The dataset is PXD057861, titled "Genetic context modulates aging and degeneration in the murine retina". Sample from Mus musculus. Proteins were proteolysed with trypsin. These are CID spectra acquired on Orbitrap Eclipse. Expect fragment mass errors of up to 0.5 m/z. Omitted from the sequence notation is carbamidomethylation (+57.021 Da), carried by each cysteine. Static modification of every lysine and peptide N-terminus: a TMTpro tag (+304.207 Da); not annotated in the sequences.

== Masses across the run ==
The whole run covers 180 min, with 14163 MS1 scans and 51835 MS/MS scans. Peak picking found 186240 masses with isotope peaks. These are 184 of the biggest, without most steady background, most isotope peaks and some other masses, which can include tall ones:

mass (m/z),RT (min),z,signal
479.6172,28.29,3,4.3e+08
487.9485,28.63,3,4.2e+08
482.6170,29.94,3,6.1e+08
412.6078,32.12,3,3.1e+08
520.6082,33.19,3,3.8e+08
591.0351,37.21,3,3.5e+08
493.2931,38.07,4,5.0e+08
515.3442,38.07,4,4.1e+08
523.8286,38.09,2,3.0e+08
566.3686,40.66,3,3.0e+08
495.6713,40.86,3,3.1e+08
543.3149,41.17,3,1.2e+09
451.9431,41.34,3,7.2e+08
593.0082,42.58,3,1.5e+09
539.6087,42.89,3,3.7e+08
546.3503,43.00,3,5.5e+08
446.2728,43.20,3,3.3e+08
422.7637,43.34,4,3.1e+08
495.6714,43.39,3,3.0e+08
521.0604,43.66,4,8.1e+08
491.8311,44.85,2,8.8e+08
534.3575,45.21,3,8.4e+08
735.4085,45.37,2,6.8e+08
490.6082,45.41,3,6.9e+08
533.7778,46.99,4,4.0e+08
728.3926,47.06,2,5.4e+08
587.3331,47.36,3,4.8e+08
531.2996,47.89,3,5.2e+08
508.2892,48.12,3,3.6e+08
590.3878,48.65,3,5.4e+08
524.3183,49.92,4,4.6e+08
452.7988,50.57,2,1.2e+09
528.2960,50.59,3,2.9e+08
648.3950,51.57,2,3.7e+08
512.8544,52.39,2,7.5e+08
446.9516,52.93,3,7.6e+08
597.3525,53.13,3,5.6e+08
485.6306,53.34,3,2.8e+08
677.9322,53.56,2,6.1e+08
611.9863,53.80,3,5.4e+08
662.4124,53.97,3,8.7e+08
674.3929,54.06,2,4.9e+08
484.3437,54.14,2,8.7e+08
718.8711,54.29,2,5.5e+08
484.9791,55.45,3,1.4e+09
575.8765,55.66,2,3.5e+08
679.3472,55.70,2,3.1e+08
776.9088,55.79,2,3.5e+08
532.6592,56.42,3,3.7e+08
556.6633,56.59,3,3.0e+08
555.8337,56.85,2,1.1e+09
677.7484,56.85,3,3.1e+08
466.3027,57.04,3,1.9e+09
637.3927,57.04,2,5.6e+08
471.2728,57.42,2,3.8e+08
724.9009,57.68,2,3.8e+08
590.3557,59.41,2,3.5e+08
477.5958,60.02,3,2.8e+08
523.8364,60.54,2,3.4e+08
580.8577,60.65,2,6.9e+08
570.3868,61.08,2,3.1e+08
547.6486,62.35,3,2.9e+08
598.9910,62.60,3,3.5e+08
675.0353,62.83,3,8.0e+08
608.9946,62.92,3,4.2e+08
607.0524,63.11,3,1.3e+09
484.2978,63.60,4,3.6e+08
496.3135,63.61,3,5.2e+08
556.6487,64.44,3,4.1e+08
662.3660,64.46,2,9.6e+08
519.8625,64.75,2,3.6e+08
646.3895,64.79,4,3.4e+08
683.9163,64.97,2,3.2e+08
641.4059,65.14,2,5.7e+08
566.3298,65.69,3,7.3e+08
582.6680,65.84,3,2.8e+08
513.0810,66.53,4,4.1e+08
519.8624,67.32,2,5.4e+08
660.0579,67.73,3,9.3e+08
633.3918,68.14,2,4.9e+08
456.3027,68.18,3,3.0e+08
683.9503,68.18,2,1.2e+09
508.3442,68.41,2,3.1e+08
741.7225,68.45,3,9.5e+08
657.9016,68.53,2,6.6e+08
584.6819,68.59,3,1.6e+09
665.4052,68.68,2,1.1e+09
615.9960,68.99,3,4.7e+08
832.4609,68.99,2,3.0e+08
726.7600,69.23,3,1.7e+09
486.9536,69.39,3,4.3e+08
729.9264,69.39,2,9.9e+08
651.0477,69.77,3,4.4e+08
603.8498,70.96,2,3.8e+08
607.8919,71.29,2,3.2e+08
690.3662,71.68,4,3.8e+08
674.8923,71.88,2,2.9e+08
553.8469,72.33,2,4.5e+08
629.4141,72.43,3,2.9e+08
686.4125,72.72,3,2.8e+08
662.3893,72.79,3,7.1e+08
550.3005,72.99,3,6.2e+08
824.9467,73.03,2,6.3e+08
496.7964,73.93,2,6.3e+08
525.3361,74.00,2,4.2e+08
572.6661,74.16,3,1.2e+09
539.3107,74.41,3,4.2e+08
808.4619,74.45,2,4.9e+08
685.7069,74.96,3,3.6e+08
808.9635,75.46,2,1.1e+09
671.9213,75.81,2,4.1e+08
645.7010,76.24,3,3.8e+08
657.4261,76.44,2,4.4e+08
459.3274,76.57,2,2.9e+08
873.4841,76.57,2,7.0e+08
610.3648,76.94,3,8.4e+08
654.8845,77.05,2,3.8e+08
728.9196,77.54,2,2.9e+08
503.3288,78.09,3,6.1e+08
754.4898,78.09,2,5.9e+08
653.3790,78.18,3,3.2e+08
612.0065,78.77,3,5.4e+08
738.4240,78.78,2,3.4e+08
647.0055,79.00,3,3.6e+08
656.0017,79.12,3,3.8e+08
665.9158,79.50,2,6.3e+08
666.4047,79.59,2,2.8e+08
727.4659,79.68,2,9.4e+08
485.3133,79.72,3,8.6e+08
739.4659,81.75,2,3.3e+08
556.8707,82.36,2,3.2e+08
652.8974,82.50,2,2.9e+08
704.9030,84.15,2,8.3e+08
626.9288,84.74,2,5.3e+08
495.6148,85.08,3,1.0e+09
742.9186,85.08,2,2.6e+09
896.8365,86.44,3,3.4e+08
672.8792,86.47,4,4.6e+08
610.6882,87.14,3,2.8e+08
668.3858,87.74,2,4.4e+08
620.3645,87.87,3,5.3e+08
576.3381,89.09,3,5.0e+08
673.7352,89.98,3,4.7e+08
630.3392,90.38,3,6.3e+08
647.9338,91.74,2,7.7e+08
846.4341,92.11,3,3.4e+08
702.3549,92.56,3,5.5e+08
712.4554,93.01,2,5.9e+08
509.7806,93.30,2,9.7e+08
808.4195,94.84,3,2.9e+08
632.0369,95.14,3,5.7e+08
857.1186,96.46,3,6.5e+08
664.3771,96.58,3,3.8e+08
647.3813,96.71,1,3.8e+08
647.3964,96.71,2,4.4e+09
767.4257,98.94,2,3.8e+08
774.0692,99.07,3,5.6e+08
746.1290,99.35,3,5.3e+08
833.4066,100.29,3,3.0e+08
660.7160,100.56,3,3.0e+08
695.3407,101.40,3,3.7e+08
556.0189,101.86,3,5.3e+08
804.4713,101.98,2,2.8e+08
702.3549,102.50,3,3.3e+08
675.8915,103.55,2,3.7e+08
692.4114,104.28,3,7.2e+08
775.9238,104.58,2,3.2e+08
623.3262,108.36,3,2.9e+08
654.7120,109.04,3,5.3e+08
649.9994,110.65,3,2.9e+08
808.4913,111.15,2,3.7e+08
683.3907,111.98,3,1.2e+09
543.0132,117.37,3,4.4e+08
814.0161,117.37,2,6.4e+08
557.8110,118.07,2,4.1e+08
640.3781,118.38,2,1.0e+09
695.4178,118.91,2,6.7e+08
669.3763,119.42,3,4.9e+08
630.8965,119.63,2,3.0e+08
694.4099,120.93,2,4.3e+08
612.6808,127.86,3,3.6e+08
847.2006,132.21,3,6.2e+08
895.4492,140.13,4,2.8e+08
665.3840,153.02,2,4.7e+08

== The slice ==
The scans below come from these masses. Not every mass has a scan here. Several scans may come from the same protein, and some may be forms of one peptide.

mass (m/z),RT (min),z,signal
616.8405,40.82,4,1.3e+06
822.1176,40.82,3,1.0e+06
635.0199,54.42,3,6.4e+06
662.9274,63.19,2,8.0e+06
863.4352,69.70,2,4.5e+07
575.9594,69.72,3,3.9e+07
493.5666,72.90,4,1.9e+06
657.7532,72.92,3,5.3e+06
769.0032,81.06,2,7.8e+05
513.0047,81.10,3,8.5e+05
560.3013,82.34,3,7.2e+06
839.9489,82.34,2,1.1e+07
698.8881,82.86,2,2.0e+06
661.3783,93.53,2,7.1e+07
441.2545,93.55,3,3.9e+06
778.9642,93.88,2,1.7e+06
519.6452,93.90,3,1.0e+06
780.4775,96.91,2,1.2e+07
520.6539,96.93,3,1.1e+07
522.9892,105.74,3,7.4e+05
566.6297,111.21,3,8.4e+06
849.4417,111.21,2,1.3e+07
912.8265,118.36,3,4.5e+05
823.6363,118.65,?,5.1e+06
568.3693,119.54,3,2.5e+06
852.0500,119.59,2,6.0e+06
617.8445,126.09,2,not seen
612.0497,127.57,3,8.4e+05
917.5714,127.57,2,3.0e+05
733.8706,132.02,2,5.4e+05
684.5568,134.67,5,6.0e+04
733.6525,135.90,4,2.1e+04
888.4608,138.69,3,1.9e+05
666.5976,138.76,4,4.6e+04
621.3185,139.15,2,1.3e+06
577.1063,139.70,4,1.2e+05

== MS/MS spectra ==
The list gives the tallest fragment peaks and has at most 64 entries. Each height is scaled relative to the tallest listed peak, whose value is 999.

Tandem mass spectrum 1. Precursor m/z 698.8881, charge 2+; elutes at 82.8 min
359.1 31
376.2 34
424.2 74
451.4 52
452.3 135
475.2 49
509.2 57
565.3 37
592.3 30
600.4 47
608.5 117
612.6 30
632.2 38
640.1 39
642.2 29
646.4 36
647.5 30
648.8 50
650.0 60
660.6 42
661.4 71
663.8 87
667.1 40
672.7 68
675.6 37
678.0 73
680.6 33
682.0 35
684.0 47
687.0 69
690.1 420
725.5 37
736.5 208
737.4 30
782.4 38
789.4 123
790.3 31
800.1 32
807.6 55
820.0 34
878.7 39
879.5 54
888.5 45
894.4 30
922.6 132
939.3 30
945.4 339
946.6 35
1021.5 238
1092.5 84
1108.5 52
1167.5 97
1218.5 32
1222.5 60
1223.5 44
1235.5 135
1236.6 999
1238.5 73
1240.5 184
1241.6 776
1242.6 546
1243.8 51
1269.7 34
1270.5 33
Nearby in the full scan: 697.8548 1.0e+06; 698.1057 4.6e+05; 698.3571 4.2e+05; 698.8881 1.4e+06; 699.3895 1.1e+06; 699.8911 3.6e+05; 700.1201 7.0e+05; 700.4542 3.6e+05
Fragment ions: 376.2 is y(3) +SNR; 475.2 is y(4) +V; 661.4 is y(5) +W; 789.4 is y(6) +Q; 888.5 is y(7) +V; 945.4 is y(8) +G; 452.3 is b(1) +F; 509.2 is b(2) +G; 608.5 is b(3) +V; 736.5 is b(4) +Q; 922.6 is b(5) +W; 1021.5 is b(6) +V; 1108.5 is b(7) +S; 359.1 is y(3)-NH3; 424.2 is a(1); 690.1 is prec-H2O^2+; 737.4 is b(4) isotope; 790.3 is y(6) isotope; 946.6 is y(8) isotope
Proposed peptides:
1) FGVQWVSNR, very strong, 99%

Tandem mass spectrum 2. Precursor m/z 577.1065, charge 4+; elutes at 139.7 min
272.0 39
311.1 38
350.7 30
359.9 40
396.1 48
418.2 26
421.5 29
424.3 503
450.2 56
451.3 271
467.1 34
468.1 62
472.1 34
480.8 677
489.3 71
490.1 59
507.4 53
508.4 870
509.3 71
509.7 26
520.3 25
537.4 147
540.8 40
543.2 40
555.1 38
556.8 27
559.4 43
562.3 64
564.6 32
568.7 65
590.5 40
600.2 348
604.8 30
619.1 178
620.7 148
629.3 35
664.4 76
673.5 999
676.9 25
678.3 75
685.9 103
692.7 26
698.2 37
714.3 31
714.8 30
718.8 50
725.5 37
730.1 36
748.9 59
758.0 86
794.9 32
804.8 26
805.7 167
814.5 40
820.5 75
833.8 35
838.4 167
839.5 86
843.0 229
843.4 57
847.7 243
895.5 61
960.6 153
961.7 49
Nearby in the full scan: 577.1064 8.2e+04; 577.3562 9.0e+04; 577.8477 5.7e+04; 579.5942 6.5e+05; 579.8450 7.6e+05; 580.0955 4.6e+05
Fragment ions: 451.3 is y(1) +K; 508.4 is y(2) +G; 673.5 is y(11)^2+; 730.1 is y(12)^2+ +L; 489.3 is b(2) +AI; 590.5 is b(3) +T; 847.7 is b(5) +QE; 424.3 is b(5)^2+; 960.6 is b(6) +L; 480.8 is b(6)^2+; 629.3 is b(9)^2+ +PSL; 685.9 is b(10)^2+ +L; 758.0 is b(12)^2+ +GS; 814.5 is b(13)^2+ +I; 843.0 is b(14)^2+ +G; 620.7 is b(9)-H2O^2+; 805.7 is b(13)-H2O^2+; 509.3 is y(2) isotope; 961.7 is b(6) isotope
Proposed peptides:
1) AITQELPSLLGSIGLGK, very strong, 99%

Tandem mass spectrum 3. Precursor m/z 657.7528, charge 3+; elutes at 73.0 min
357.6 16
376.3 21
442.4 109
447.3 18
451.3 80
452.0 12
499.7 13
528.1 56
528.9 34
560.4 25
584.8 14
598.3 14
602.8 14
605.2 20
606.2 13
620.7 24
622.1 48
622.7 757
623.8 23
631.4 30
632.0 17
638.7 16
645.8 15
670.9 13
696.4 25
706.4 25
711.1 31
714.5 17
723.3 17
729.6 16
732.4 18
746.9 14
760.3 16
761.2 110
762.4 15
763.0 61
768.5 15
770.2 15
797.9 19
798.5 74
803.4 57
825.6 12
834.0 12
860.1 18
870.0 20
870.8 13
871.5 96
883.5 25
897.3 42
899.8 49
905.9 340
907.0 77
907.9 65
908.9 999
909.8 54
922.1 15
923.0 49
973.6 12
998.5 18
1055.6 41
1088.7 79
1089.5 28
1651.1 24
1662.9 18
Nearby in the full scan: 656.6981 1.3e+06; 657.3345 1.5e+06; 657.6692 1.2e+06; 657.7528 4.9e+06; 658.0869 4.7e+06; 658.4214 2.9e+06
Fragment ions: 451.3 is y(1) +K; 883.5 is y(2) +K; 442.4 is y(2)^2+; 1055.6 is y(4) +GD; 706.4 is y(8)^2+; 763.0 is y(9)^2+ +L; 798.5 is y(10)^2+ +A; 376.3 is b(1) +A; 447.3 is b(2) +A; 560.4 is b(3) +L; 631.4 is b(4) +A; 803.4 is b(6) +TA; 973.6 is b(8) +LG; 1088.7 is b(9) +D; 761.2 is b(10)^2+ +K
Proposed peptides:
1) AALATALGDKK, very strong, 99%

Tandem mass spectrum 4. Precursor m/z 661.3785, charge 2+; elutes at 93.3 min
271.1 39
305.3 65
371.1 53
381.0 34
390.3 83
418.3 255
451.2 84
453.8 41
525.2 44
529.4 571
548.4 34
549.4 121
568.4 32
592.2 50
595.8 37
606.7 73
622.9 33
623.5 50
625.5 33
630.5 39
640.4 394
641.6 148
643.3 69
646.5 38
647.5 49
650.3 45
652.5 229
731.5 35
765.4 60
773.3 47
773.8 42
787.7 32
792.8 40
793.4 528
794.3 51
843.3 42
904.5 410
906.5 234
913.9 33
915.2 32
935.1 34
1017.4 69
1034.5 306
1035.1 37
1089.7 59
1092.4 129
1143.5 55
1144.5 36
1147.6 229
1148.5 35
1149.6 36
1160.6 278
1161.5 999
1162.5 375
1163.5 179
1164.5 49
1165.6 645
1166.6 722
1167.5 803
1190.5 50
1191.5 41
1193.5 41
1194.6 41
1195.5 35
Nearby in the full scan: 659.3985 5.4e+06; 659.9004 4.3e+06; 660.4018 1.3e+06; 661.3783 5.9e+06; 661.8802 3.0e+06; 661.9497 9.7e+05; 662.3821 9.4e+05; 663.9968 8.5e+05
Fragment ions: 529.4 is y(4); 904.5 is y(7) +MDE; 418.3 is b(1) +L; 549.4 is b(2) +M; 793.4 is b(4) +DE; 906.5 is b(5) +L; 1034.5 is b(6) +Q; 1147.6 is b(7) +L; 271.1 is y(2)-NH3; 390.3 is a(1); 765.4 is a(4); 652.5 is prec-H2O^2+; 794.3 is b(4) isotope; 1148.5 is b(7) isotope
Proposed peptides:
1) LMDELQLR, very strong, 99%

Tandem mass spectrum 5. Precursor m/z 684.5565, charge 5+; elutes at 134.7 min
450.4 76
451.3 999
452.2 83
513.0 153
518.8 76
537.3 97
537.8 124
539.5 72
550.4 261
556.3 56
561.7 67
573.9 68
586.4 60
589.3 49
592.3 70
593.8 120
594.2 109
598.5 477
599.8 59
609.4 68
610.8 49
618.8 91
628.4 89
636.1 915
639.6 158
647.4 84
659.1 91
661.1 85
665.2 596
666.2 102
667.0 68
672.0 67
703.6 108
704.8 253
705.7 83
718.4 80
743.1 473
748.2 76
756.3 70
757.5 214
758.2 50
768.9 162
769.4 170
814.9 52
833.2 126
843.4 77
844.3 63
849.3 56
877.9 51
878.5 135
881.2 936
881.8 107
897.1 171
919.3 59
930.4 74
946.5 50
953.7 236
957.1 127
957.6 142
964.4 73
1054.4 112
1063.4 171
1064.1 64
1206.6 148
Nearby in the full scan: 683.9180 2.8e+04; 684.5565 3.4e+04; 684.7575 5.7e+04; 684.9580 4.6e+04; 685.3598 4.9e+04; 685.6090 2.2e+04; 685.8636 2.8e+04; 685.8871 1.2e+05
Fragment ions: 451.3 is y(1) +K; 550.4 is y(2) +V; 665.2 is y(3) +D; 757.5 is y(10)^2+; 877.9 is y(12)^2+ +QL; 878.5 is b(5); 639.6 is b(8)^2+ +RDQ; 704.8 is b(9)^2+ +M; 768.9 is b(10)^2+ +Q; 833.2 is b(11)^2+ +Q; 897.1 is b(12)^2+ +Q; 953.7 is b(13)^2+ +L; 1054.4 is b(15)^2+ +SD; 647.4 is y(3)-H2O; 537.3 is a(2); 452.2 is y(1) isotope; 666.2 is y(3) isotope
Proposed peptides:
1) EMAEIRDQMQQQLSDYEQLLDVK, very strong, 99%

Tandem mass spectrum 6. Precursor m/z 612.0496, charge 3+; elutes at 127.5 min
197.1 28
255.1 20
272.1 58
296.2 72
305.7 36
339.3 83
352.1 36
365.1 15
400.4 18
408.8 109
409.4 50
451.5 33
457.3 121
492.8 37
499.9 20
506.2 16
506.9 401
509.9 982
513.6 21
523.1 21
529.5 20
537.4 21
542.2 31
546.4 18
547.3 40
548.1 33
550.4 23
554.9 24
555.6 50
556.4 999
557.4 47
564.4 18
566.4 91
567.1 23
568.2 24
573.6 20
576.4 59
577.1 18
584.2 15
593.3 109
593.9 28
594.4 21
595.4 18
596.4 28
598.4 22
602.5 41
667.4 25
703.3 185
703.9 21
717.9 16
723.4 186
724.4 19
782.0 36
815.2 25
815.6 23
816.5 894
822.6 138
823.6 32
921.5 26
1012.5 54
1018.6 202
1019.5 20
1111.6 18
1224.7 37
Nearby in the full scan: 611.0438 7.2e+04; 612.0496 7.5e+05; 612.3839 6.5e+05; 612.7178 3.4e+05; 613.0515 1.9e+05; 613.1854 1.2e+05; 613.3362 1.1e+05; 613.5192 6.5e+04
Fragment ions: 272.1 is y(2) +PR; 305.7 is y(5)^2+ +PLQ; 723.4 is y(6) +L; 822.6 is y(7) +V; 921.5 is y(8) +V; 1018.6 is y(9) +P; 509.9 is y(9)^2+; 566.4 is y(10)^2+ +L; 703.3 is b(4); 816.5 is b(5) +L; 408.8 is b(5)^2+; 457.3 is b(6)^2+ +P; 1012.5 is b(7) +V; 506.9 is b(7)^2+; 1111.6 is b(8) +V; 556.4 is b(8)^2+; 1224.7 is b(9) +L; 782.0 is b(12)^2+ +PLQ; 255.1 is y(2)-NH3; 593.3 is y(5)-NH3; 547.3 is b(8)-H2O^2+; 576.4 is a(3); 724.4 is y(6) isotope; 823.6 is y(7) isotope; 1019.5 is y(9) isotope
Proposed peptides:
1) MAPVLPVVLPLQPR, very strong, 99%

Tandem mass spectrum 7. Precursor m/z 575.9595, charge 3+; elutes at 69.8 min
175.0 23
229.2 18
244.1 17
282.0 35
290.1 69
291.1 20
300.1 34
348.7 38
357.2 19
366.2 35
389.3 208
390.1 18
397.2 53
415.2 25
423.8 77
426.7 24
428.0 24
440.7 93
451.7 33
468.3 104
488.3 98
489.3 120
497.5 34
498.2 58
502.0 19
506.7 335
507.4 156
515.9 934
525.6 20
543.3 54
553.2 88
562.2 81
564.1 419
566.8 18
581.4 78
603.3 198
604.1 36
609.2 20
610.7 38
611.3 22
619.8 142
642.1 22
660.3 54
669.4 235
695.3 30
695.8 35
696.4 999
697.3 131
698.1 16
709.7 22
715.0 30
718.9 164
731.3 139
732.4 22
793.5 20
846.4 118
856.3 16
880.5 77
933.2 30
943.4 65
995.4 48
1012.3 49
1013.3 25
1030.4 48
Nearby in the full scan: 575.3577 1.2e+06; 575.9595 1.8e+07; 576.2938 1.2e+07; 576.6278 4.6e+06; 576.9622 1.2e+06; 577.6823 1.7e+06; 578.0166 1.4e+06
Fragment ions: 290.1 is y(2) +DR; 389.3 is y(3) +V; 488.3 is y(4) +V; 603.3 is y(5) +D; 731.3 is y(6) +Q; 366.2 is y(6)^2+; 846.4 is y(7) +D; 423.8 is y(7)^2+; 1030.4 is y(9) +PS; 515.9 is y(9)^2+; 468.3 is b(1) +Y; 581.4 is b(2) +L; 696.4 is b(3) +D; 793.5 is b(4) +P; 880.5 is b(5) +S; 440.7 is b(5)^2+; 995.4 is b(6) +D; 498.2 is b(6)^2+; 562.2 is b(7)^2+ +Q; 619.8 is b(8)^2+ +D; 669.4 is b(9)^2+ +V; 718.9 is b(10)^2+ +V; 506.7 is y(9)-H2O^2+; 489.3 is b(6)-H2O^2+; 660.3 is b(9)-H2O^2+; 697.3 is b(3) isotope; 732.4 is y(6) isotope
Proposed peptides:
1) YLDPSDQDVVDR, very strong, 99%

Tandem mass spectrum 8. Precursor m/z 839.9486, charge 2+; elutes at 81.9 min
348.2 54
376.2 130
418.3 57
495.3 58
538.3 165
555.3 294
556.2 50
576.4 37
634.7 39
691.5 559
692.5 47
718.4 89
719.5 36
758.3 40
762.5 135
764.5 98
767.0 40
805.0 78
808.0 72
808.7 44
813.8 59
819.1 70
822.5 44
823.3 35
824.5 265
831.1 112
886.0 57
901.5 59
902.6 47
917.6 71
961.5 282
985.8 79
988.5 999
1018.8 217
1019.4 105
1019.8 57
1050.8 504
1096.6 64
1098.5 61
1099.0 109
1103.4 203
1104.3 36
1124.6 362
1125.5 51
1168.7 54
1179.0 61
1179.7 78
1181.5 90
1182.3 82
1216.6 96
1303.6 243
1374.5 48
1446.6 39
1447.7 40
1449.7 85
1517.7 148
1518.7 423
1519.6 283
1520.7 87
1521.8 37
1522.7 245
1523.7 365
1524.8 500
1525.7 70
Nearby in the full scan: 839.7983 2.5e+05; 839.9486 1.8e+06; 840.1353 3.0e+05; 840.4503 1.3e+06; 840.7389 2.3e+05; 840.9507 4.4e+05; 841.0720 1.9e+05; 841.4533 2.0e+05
Fragment ions: 555.3 is y(4); 718.4 is y(5) +Y; 917.6 is y(7) +AQ; 988.5 is y(8) +A; 1103.4 is y(9) +D; 1216.6 is y(10) +L; 1303.6 is y(11) +S; 376.2 is b(1) +A; 576.4 is b(3) +SL; 691.5 is b(4) +D; 762.5 is b(5) +A; 961.5 is b(7) +AQ; 1124.6 is b(8) +Y; 538.3 is y(4)-NH3; 348.2 is a(1); 1096.6 is a(8); 831.1 is prec-H2O^2+; 556.2 is y(4) isotope; 692.5 is b(4) isotope; 719.5 is y(5) isotope; 1104.3 is y(9) isotope; 1125.5 is b(8) isotope
Proposed peptides:
1) ASLDAAQYPPWR, very strong, 99%

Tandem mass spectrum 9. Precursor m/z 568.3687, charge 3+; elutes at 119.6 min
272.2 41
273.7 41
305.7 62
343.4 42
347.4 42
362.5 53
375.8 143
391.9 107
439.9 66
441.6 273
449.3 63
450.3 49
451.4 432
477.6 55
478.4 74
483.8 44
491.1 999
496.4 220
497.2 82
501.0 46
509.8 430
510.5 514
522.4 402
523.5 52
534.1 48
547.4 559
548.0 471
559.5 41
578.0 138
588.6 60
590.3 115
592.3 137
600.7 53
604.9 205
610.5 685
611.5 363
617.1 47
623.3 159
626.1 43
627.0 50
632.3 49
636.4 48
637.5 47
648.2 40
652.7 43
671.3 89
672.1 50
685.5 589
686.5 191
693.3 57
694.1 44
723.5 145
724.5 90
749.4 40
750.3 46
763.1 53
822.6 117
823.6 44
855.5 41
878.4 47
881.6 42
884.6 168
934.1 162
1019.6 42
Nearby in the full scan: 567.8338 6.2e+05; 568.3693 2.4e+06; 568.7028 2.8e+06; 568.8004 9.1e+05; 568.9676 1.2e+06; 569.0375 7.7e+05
Relative to scan 6, this peptide measures about 131.04 Da lighter. Shared peaks include scan 6's y(2), y(5)^2+, y(6), y(7) and y(9)^2+. Shifted by that mass, divided by the ion's charge: that scan's b(5) to 685.5 (b(4) here), b(6)^2+ to 391.9 (b(5)^2+ here), b(7) to 881.6 (b(6) here), b(7)^2+ to 441.6 (b(6)^2+ here), b(8)^2+ to 491.1 (b(7)^2+ here).
Fragment ions: 272.2 is y(2) +PR; 610.5 is y(5) +PLQ; 305.7 is y(5)^2+; 723.5 is y(6) +L; 362.5 is y(6)^2+; 822.6 is y(7) +V; 509.8 is y(9)^2+ +PV; 685.5 is b(4); 391.9 is b(5)^2+ +P; 881.6 is b(6) +V; 441.6 is b(6)^2+; 491.1 is b(7)^2+ +V; 547.4 is b(8)^2+ +L; 496.4 is y(4)-NH3; 497.2 is y(4)-NH3 isotope; 611.5 is y(5) isotope; 686.5 is b(4) isotope; 823.6 is y(7) isotope
Proposed peptides:
1) APVLPVVLPLQPR, very strong, 99%

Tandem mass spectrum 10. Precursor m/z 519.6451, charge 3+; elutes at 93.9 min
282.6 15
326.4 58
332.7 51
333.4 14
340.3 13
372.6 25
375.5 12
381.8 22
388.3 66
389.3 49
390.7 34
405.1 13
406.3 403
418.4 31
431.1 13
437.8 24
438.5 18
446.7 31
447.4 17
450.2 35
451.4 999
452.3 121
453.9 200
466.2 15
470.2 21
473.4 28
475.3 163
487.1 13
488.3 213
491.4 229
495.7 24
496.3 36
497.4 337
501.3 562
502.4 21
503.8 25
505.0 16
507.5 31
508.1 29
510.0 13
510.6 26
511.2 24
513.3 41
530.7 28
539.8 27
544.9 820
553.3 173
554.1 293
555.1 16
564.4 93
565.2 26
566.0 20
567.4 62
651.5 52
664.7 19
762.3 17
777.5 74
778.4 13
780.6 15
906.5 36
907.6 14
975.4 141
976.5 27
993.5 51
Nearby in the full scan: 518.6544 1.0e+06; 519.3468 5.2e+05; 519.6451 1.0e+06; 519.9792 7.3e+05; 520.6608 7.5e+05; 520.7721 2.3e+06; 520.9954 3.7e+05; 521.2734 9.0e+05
Fragment ions: 451.4 is y(1) +K; 564.4 is y(2) +I; 651.5 is y(3) +S; 326.4 is y(3)^2+; 390.7 is y(4)^2+ +E; 567.4 is b(2) +DF; 777.5 is b(4) +PL; 906.5 is b(5) +E; 453.9 is b(5)^2+; 993.5 is b(6) +S; 497.4 is b(6)^2+; 554.1 is b(7)^2+ +I; 488.3 is b(6)-H2O^2+; 544.9 is b(7)-H2O^2+; 452.3 is y(1) isotope; 565.2 is y(2) isotope; 778.4 is b(4) isotope; 907.6 is b(5) isotope
Proposed peptides:
1) DFPLESIK, very strong, 98%

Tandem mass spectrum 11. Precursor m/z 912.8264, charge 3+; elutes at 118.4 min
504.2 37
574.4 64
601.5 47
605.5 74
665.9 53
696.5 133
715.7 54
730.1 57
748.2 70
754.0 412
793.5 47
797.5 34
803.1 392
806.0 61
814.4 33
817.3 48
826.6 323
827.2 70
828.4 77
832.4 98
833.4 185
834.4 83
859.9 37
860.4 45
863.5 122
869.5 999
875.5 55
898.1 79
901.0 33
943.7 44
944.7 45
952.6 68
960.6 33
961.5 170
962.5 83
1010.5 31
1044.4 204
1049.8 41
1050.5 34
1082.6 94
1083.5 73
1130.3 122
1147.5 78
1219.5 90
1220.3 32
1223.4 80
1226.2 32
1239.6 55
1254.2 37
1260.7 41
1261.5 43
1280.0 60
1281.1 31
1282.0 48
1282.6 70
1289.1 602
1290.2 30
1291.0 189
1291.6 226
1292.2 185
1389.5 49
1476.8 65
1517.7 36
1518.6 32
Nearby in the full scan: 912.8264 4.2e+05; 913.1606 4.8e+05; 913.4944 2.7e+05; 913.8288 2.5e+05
Fragment ions: 1082.6 is y(7); 1219.5 is y(8) +H; 1476.8 is y(10) +EQ; 952.6 is y(13)^2+ +QWL; 833.4 is b(5); 961.5 is b(6) +Q; 1147.5 is b(7) +W; 1260.7 is b(8) +L; 1517.7 is b(10) +EQ; 1044.4 is b(12)^2+ +HK; 696.5 is b(12)^3+; 1130.3 is b(14)^2+ +GD; 754.0 is b(14)^3+; 803.1 is b(15)^3+ +F; 826.6 is b(16)^3+ +A; 869.5 is b(17)^3+ +Q; 834.4 is b(5) isotope; 962.5 is b(6) isotope; 1083.5 is y(7) isotope; 1220.3 is y(8) isotope; 1518.6 is b(10) isotope
Proposed peptides:
1) AQTLDQWLEQHKGDFAQL, very strong, 99%

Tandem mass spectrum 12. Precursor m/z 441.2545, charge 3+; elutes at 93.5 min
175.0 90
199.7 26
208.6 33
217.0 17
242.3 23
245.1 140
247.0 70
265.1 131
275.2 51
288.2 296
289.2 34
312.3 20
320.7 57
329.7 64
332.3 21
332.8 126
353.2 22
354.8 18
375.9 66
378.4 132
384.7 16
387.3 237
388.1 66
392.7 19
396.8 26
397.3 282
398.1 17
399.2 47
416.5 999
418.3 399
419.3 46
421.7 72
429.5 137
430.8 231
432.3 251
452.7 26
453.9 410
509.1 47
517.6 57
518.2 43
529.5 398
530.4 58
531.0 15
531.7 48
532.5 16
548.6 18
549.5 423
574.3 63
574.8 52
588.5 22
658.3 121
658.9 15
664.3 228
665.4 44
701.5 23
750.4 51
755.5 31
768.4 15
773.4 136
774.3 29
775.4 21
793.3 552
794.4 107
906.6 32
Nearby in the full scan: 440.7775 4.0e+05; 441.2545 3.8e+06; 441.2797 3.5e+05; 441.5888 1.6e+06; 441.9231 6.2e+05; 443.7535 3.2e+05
The same neutral mass as scan 4, at another charge and at about the same time. Shared peaks include scan 4's b(1), b(2), b(4), b(5) and y(4).
Fragment ions: 175.0 is y(1) +R; 288.2 is y(2) +L; 416.5 is y(3) +Q; 529.5 is y(4) +L; 265.1 is y(4)^2+; 658.3 is y(5) +E; 329.7 is y(5)^2+; 773.4 is y(6) +D; 387.3 is y(6)^2+; 452.7 is y(7)^2+ +M; 418.3 is b(1) +L; 549.5 is b(2) +M; 664.3 is b(3) +D; 332.8 is b(3)^2+; 793.3 is b(4) +E; 397.3 is b(4)^2+; 906.6 is b(5) +L; 453.9 is b(5)^2+; 574.3 is b(7)^2+ +QL; 399.2 is y(3)-NH3; 378.4 is y(6)-H2O^2+; 419.3 is b(1) isotope; 530.4 is y(4) isotope; 665.4 is b(3) isotope; 774.3 is y(6) isotope; 794.4 is b(4) isotope
Proposed peptides:
1) LMDELQLR, very strong, 99%

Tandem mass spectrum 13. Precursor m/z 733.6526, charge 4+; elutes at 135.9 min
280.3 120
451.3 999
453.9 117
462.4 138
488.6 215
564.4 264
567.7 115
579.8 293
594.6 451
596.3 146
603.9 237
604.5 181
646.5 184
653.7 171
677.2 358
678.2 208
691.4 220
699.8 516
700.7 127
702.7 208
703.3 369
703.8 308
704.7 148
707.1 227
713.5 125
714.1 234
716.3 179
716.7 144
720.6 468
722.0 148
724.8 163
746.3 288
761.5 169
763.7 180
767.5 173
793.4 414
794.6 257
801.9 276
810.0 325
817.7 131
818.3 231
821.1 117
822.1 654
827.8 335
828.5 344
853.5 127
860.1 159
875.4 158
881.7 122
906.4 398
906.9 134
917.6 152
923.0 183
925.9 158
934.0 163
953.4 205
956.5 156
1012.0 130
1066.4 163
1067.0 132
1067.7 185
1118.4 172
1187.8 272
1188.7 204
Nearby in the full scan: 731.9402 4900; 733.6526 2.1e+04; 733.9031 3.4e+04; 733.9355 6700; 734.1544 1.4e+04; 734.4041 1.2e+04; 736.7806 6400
Fragment ions: 451.3 is y(1) +K; 564.4 is y(2) +I; 953.4 is y(6); 703.3 is y(10)^2+; 767.5 is y(11)^2+ +Q; 818.3 is y(12)^2+ +T; 853.5 is y(13)^2+ +A; 934.0 is y(14)^2+ +C; 646.5 is b(3) +LEV; 793.4 is b(4) +F; 906.4 is b(5) +L; 1066.4 is b(6) +C; 761.5 is y(4)-H2O; 860.1 is b(12)-H2O^2+
Proposed peptides:
1) LEVFLCCATQPIIESSTNIK, very strong, 99%

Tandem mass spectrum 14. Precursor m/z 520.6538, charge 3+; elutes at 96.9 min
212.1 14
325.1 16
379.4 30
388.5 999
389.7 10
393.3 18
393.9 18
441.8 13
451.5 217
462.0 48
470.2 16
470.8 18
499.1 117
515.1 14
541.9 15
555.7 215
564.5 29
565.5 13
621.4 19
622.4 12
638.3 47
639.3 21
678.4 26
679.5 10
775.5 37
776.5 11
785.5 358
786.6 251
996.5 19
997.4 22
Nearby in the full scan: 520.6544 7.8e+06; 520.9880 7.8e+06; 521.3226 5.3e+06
Fragment ions: 451.5 is y(1) +K; 564.5 is y(2) +L; 678.4 is y(4) +GG; 775.5 is y(5) +P; 388.5 is y(5)^2+; 638.3 is b(3) +GYL; 785.5 is b(4) +F; 499.1 is b(7)^2+ +PGG; 555.7 is b(8)^2+ +L; 379.4 is y(5)-H2O^2+; 565.5 is y(2) isotope; 639.3 is b(3) isotope; 679.5 is y(4) isotope; 776.5 is y(5) isotope
Proposed peptides:
1) GYLFPGGLK, very strong, 99%

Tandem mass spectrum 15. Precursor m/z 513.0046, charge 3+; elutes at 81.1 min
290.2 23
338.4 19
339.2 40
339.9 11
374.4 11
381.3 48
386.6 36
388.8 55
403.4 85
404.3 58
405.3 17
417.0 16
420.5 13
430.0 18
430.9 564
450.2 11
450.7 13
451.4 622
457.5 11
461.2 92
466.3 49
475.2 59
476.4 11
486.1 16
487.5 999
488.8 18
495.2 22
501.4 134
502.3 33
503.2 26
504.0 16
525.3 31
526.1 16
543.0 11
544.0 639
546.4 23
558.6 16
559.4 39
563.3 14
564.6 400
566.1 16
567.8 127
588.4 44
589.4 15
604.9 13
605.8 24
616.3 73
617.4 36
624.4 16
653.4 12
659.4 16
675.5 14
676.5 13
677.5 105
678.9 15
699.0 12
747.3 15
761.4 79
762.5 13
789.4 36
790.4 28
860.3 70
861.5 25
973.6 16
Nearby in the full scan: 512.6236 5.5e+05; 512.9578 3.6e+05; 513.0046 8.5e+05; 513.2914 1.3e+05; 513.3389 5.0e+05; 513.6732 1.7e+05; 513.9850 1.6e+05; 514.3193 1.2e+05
Fragment ions: 451.4 is y(1) +K; 564.6 is y(2) +L; 677.5 is y(3) +L; 475.2 is y(6)^2+ +SAL; 430.9 is b(6)^2+; 487.5 is b(7)^2+ +L; 544.0 is b(8)^2+ +L; 546.4 is y(2)-H2O
Proposed peptides:
1) NIGSALLLK, strong, 90%
2) DVVELLIK, very weak, 10%
Another sequence also explains some of the peaks.

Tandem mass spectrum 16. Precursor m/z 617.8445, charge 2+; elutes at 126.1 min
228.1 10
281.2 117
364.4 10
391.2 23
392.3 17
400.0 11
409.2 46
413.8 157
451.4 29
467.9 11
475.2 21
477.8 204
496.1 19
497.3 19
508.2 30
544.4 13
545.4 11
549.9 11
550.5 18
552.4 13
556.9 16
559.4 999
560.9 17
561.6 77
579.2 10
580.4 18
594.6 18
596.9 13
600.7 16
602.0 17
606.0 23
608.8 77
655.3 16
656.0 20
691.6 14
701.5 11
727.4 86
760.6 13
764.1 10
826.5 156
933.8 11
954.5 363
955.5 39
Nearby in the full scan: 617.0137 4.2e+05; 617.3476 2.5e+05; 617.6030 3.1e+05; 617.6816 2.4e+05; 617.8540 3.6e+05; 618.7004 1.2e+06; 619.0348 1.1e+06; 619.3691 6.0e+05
Fragment ions: 281.2 is y(2) +YV; 409.2 is y(3) +Q; 508.2 is y(4) +V; 727.4 is b(4); 826.5 is b(5) +V; 954.5 is b(6) +Q; 391.2 is y(3)-H2O; 608.8 is prec-H2O^2+; 955.5 is b(6) isotope
Proposed peptides:
1) GFAFVQYV, very strong, 99%

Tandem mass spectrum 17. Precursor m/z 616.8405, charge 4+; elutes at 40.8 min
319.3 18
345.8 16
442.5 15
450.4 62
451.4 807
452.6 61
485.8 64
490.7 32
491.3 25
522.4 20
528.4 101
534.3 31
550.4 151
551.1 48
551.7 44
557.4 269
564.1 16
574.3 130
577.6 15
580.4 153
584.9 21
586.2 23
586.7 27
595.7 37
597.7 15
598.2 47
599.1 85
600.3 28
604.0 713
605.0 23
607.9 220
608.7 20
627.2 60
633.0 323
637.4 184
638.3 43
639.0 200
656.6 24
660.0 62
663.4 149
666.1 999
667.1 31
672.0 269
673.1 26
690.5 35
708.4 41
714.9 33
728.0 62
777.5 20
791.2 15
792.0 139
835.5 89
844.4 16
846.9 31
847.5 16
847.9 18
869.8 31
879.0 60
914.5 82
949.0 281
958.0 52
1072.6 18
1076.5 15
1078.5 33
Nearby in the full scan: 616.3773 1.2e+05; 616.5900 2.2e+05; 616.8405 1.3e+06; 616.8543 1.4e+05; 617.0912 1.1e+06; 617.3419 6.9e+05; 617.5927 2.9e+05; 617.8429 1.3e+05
Fragment ions: 451.4 is y(1) +K; 550.4 is y(2) +V; 637.4 is y(3) +S; 708.4 is y(4) +A; 599.1 is b(5)^2+; 663.4 is b(6)^2+ +E; 728.0 is b(7)^2+ +E; 792.0 is b(8)^2+ +Q; 835.5 is b(9)^2+ +S; 879.0 is b(10)^2+ +S; 914.5 is b(11)^2+ +A; 958.0 is b(12)^2+ +S; 949.0 is b(12)-H2O^2+; 452.6 is y(1) isotope; 638.3 is y(3) isotope
Proposed peptides:
1) NEKSEEEQSSASVK, very strong, 99%

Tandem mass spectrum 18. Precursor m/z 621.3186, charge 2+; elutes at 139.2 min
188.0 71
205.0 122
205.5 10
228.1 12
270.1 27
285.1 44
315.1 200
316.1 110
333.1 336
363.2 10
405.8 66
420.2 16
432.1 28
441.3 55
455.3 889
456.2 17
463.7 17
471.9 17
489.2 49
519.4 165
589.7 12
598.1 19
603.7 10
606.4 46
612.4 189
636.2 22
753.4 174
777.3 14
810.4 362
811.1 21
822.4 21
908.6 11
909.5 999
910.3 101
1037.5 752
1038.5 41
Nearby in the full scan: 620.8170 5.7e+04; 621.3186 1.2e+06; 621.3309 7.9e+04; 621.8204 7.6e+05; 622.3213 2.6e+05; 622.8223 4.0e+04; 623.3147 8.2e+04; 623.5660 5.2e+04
Fragment ions: 205.0 is y(1) +W; 333.1 is y(2) +Q; 432.1 is y(3) +V; 489.2 is y(4) +G; 636.2 is y(5) +F; 822.4 is y(6) +W; 420.2 is b(1) +D; 606.4 is b(2) +W; 753.4 is b(3) +F; 810.4 is b(4) +G; 909.5 is b(5) +V; 1037.5 is b(6) +Q; 188.0 is y(1)-NH3; 315.1 is y(2)-H2O; 612.4 is prec-H2O^2+; 910.3 is b(5) isotope; 1038.5 is b(6) isotope
Proposed peptides:
1) DWFGVQW, very strong, 99%

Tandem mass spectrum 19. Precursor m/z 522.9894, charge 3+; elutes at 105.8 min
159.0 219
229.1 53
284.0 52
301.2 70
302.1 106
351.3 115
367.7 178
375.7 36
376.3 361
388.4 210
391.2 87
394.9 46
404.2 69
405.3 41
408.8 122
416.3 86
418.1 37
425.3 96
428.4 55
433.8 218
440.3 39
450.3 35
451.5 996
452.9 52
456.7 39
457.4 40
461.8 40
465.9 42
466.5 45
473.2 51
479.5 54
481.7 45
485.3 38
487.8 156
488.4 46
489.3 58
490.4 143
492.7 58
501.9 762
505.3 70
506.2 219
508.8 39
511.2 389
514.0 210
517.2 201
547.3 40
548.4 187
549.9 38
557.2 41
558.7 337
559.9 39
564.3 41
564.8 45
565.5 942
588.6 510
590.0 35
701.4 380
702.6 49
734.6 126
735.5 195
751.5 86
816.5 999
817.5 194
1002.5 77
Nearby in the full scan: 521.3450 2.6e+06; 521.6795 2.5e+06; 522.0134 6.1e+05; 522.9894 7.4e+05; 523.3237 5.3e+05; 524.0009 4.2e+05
Fragment ions: 451.5 is y(1) +K; 565.5 is y(2) +N; 751.5 is y(3) +W; 376.3 is y(3)^2+; 433.8 is y(4)^2+ +D; 490.4 is y(5)^2+ +L; 489.3 is b(2) +LA; 588.6 is b(3) +V; 701.4 is b(4) +L; 351.3 is b(4)^2+; 816.5 is b(5) +D; 408.8 is b(5)^2+; 501.9 is b(6)^2+ +W; 558.7 is b(7)^2+ +N; 548.4 is y(2)-NH3; 734.6 is y(3)-NH3; 517.2 is prec-H2O^3+; 159.0 is imm W; 702.6 is b(4) isotope; 817.5 is b(5) isotope
Proposed peptides:
1) LAVLDWNK, very strong, 99%

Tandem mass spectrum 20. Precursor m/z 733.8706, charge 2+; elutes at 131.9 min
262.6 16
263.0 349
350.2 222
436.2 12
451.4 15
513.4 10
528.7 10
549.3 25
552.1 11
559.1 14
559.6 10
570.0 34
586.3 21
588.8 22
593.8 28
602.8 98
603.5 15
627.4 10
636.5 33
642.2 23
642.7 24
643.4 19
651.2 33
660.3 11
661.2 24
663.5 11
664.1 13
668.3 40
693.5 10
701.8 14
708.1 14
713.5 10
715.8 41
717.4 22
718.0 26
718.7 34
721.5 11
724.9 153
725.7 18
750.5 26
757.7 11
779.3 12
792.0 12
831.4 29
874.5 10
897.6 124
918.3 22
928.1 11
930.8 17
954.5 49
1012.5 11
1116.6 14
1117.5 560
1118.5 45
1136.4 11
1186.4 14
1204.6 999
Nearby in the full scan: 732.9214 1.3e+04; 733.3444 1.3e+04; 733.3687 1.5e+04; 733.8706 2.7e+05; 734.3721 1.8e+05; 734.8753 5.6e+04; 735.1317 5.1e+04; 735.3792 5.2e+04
Fragment ions: 263.0 is y(2) +PF; 350.2 is y(3) +S; 717.4 is y(6) +FGY; 831.4 is y(8) +GG; 918.3 is y(9) +S; 549.3 is b(2) +ML; 636.5 is b(3) +S; 750.5 is b(5) +GG; 897.6 is b(6) +F; 954.5 is b(7) +G; 1117.5 is b(8) +Y; 1204.6 is b(9) +S; 724.9 is prec-H2O^2+; 1118.5 is b(8) isotope
Proposed peptides:
1) MLSGGFGYSPF, very strong, 99%

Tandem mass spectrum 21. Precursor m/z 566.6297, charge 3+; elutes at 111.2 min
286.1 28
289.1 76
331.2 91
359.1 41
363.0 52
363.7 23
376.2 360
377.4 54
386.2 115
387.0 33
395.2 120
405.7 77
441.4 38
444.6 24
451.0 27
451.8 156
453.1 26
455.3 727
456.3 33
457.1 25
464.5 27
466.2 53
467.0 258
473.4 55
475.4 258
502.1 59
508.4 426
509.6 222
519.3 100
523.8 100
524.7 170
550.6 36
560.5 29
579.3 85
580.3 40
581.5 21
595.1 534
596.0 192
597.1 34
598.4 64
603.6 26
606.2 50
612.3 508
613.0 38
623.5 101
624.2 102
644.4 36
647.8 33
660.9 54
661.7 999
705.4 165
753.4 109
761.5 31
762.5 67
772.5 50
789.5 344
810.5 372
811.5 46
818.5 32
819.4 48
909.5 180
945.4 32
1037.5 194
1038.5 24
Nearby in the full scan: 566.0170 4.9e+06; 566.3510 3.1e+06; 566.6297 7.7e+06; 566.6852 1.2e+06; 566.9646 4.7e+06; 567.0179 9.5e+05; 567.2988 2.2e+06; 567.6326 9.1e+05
Compared with scan 1, the neutral mass is about 301.11 Da heavier. Recurring here: scan 1's y(3), y(4), y(6) and y(8). Shifted by that mass: that scan's b(2) to 810.5 (b(4) here), b(3) to 909.5 (b(5) here), b(4) to 1037.5 (b(6) here).
Fragment ions: 289.1 is y(2) +NR; 376.2 is y(3) +S; 475.4 is y(4) +V; 331.2 is y(5)^2+ +W; 789.5 is y(6) +Q; 395.2 is y(6)^2+; 945.4 is y(8) +GV; 473.4 is y(8)^2+; 810.5 is b(4); 909.5 is b(5) +V; 455.3 is b(5)^2+; 1037.5 is b(6) +Q; 519.3 is b(6)^2+; 612.3 is b(7)^2+ +W; 661.7 is b(8)^2+ +V; 705.4 is b(9)^2+ +S; 762.5 is b(10)^2+ +N; 772.5 is y(6)-NH3; 386.2 is y(6)-H2O^2+; 753.4 is b(3) or b(10)-H2O^2+; 811.5 is b(4) isotope; 1038.5 is b(6) isotope
Proposed peptides:
1) DWFGVQWVSNR, very strong, 99%

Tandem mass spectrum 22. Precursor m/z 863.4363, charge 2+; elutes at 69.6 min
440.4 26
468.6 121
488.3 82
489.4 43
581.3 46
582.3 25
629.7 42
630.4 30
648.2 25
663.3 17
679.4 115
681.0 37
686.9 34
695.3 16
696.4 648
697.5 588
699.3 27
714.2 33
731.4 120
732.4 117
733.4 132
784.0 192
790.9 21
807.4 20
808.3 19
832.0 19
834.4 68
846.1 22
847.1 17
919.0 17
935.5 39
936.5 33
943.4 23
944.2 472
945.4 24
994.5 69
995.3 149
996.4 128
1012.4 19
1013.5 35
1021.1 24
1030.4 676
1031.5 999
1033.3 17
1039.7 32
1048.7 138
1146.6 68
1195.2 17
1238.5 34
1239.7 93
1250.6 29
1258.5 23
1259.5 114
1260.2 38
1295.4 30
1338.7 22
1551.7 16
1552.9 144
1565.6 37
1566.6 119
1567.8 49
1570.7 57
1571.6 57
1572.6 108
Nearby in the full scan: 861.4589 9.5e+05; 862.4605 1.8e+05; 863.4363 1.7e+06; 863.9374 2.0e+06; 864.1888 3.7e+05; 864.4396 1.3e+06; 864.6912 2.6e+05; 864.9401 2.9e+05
The same neutral mass as scan 7, at another charge and at about the same time. Recurring here: scan 7's b(1), b(2), b(3), b(6), y(4), y(6) and y(9).
Fragment ions: 488.3 is y(4); 731.4 is y(6) +QD; 1030.4 is y(9) +PSD; 1258.5 is y(11) +LD; 468.6 is b(1) +Y; 581.3 is b(2) +L; 696.4 is b(3) +D; 995.3 is b(6) +PSD; 1238.5 is b(8) +QD; 1551.7 is b(11) +VVD; 714.2 is y(6)-NH3; 1012.4 is y(9)-H2O; 1013.5 is y(9)-NH3; 679.4 is b(3)-NH3; 440.4 is a(1)
Proposed peptides:
1) YLDPSDQDVVDR, very strong, 99%

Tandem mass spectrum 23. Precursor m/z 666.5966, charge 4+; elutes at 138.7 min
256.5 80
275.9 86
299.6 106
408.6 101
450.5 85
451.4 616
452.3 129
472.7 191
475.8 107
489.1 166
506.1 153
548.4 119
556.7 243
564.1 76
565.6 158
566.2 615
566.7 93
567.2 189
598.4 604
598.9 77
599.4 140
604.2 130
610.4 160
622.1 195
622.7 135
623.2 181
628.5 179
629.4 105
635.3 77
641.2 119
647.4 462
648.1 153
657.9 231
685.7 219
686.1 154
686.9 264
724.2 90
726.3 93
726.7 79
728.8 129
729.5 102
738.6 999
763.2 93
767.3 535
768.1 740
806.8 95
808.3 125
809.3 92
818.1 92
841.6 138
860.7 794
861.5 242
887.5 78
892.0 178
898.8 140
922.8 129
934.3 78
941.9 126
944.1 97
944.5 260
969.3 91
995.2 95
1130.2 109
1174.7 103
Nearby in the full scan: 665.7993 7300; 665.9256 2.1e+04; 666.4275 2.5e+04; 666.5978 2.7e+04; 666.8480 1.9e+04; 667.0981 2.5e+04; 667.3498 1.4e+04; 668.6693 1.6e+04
Fragment ions: 451.4 is y(1) +K; 598.4 is y(2) +F; 726.3 is y(3) +Q; 686.1 is y(9)^2+; 767.3 is y(10)^2+ +Y; 860.7 is y(11)^2+ +W; 944.5 is b(5); 647.4 is b(7)^2+ +WY; 728.8 is b(8)^2+ +Y; 898.8 is b(11)^2+ +PEL; 934.3 is b(12)^2+ +A
Proposed peptides:
1) FGCFQWYYPELAAQFK, very strong, 99%

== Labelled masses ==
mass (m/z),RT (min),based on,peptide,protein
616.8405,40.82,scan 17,NEKSEEEQSSASVK,Hnrnpc
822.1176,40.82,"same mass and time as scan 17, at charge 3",NEKSEEEQSSASVK,Hnrnpc
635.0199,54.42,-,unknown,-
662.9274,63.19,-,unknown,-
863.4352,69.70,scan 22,YLDPSDQDVVDR,Rom1
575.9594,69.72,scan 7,YLDPSDQDVVDR,Rom1
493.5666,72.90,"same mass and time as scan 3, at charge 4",AALATALGDKK,Lmnb1
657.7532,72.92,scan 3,AALATALGDKK,Lmnb1
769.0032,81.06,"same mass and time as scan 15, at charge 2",NIGSALLLK,Rint1
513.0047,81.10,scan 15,NIGSALLLK,Rint1
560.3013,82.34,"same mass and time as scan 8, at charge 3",ASLDAAQYPPWR,Rom1
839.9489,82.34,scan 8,ASLDAAQYPPWR,Rom1
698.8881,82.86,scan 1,FGVQWVSNR,Rom1
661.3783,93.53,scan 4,LMDELQLR,Rom1
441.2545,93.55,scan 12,LMDELQLR,Rom1
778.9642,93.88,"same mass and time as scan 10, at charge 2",DFPLESIK,Pnn
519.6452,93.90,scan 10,DFPLESIK,Pnn
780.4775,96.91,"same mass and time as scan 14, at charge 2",GYLFPGGLK,Rom1
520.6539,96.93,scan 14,GYLFPGGLK,Rom1
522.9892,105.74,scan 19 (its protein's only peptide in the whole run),LAVLDWNK,Sat2 (rests on one peptide)
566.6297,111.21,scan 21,DWFGVQWVSNR,Rom1
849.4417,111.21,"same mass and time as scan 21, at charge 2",DWFGVQWVSNR,Rom1
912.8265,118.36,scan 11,AQTLDQWLEQHKGDFAQL,Nmral1
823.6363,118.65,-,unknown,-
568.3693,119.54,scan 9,APVLPVVLPLQPR,Rom1
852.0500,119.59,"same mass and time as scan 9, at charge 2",APVLPVVLPLQPR,Rom1
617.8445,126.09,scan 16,GFAFVQYV,Hnrnpc
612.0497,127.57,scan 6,MAPVLPVVLPLQPR,Rom1
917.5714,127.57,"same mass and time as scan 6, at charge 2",MAPVLPVVLPLQPR,Rom1
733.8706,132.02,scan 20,MLSGGFGYSPF,Mlf2
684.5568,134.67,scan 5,EMAEIRDQMQQQLSDYEQLLDVK,Lmnb1
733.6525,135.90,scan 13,LEVFLCCATQPIIESSTNIK,Rp2
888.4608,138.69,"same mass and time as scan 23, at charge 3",FGCFQWYYPELAAQFK,Rp2
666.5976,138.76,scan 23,FGCFQWYYPELAAQFK,Rp2
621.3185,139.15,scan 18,DWFGVQW,Rom1
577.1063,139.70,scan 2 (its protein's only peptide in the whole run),AITQELPSLLGSIGLGK,Srl (rests on one peptide)

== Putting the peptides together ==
- Scans 1, 4, 6, 7, 8, 9, 12, 14, 18, 21 and 22: 9 peptides of Rod outer segment membrane protein 1 (Rom1, P32958). These scans cover residues 1-14, 86-97, 158-165, 176-198 and 308-316 of its 351 residues.
- Scans 3 and 5: 2 peptides of Lamin-B1 (Lmnb1, P14733). These scans cover residues 148-158 and 346-368 of its 588 residues.
- Scans 13 and 23: 2 peptides of Protein XRP2 (Rp2, Q9EPK2). These scans cover residues 122-157 of its 347 residues.
- Scans 16 and 17: 2 peptides of Heterogeneous nuclear ribonucleoproteins C1/C2 (Hnrnpc, Q9Z204). These scans cover residues 51-58 and 238-251 of its 313 residues.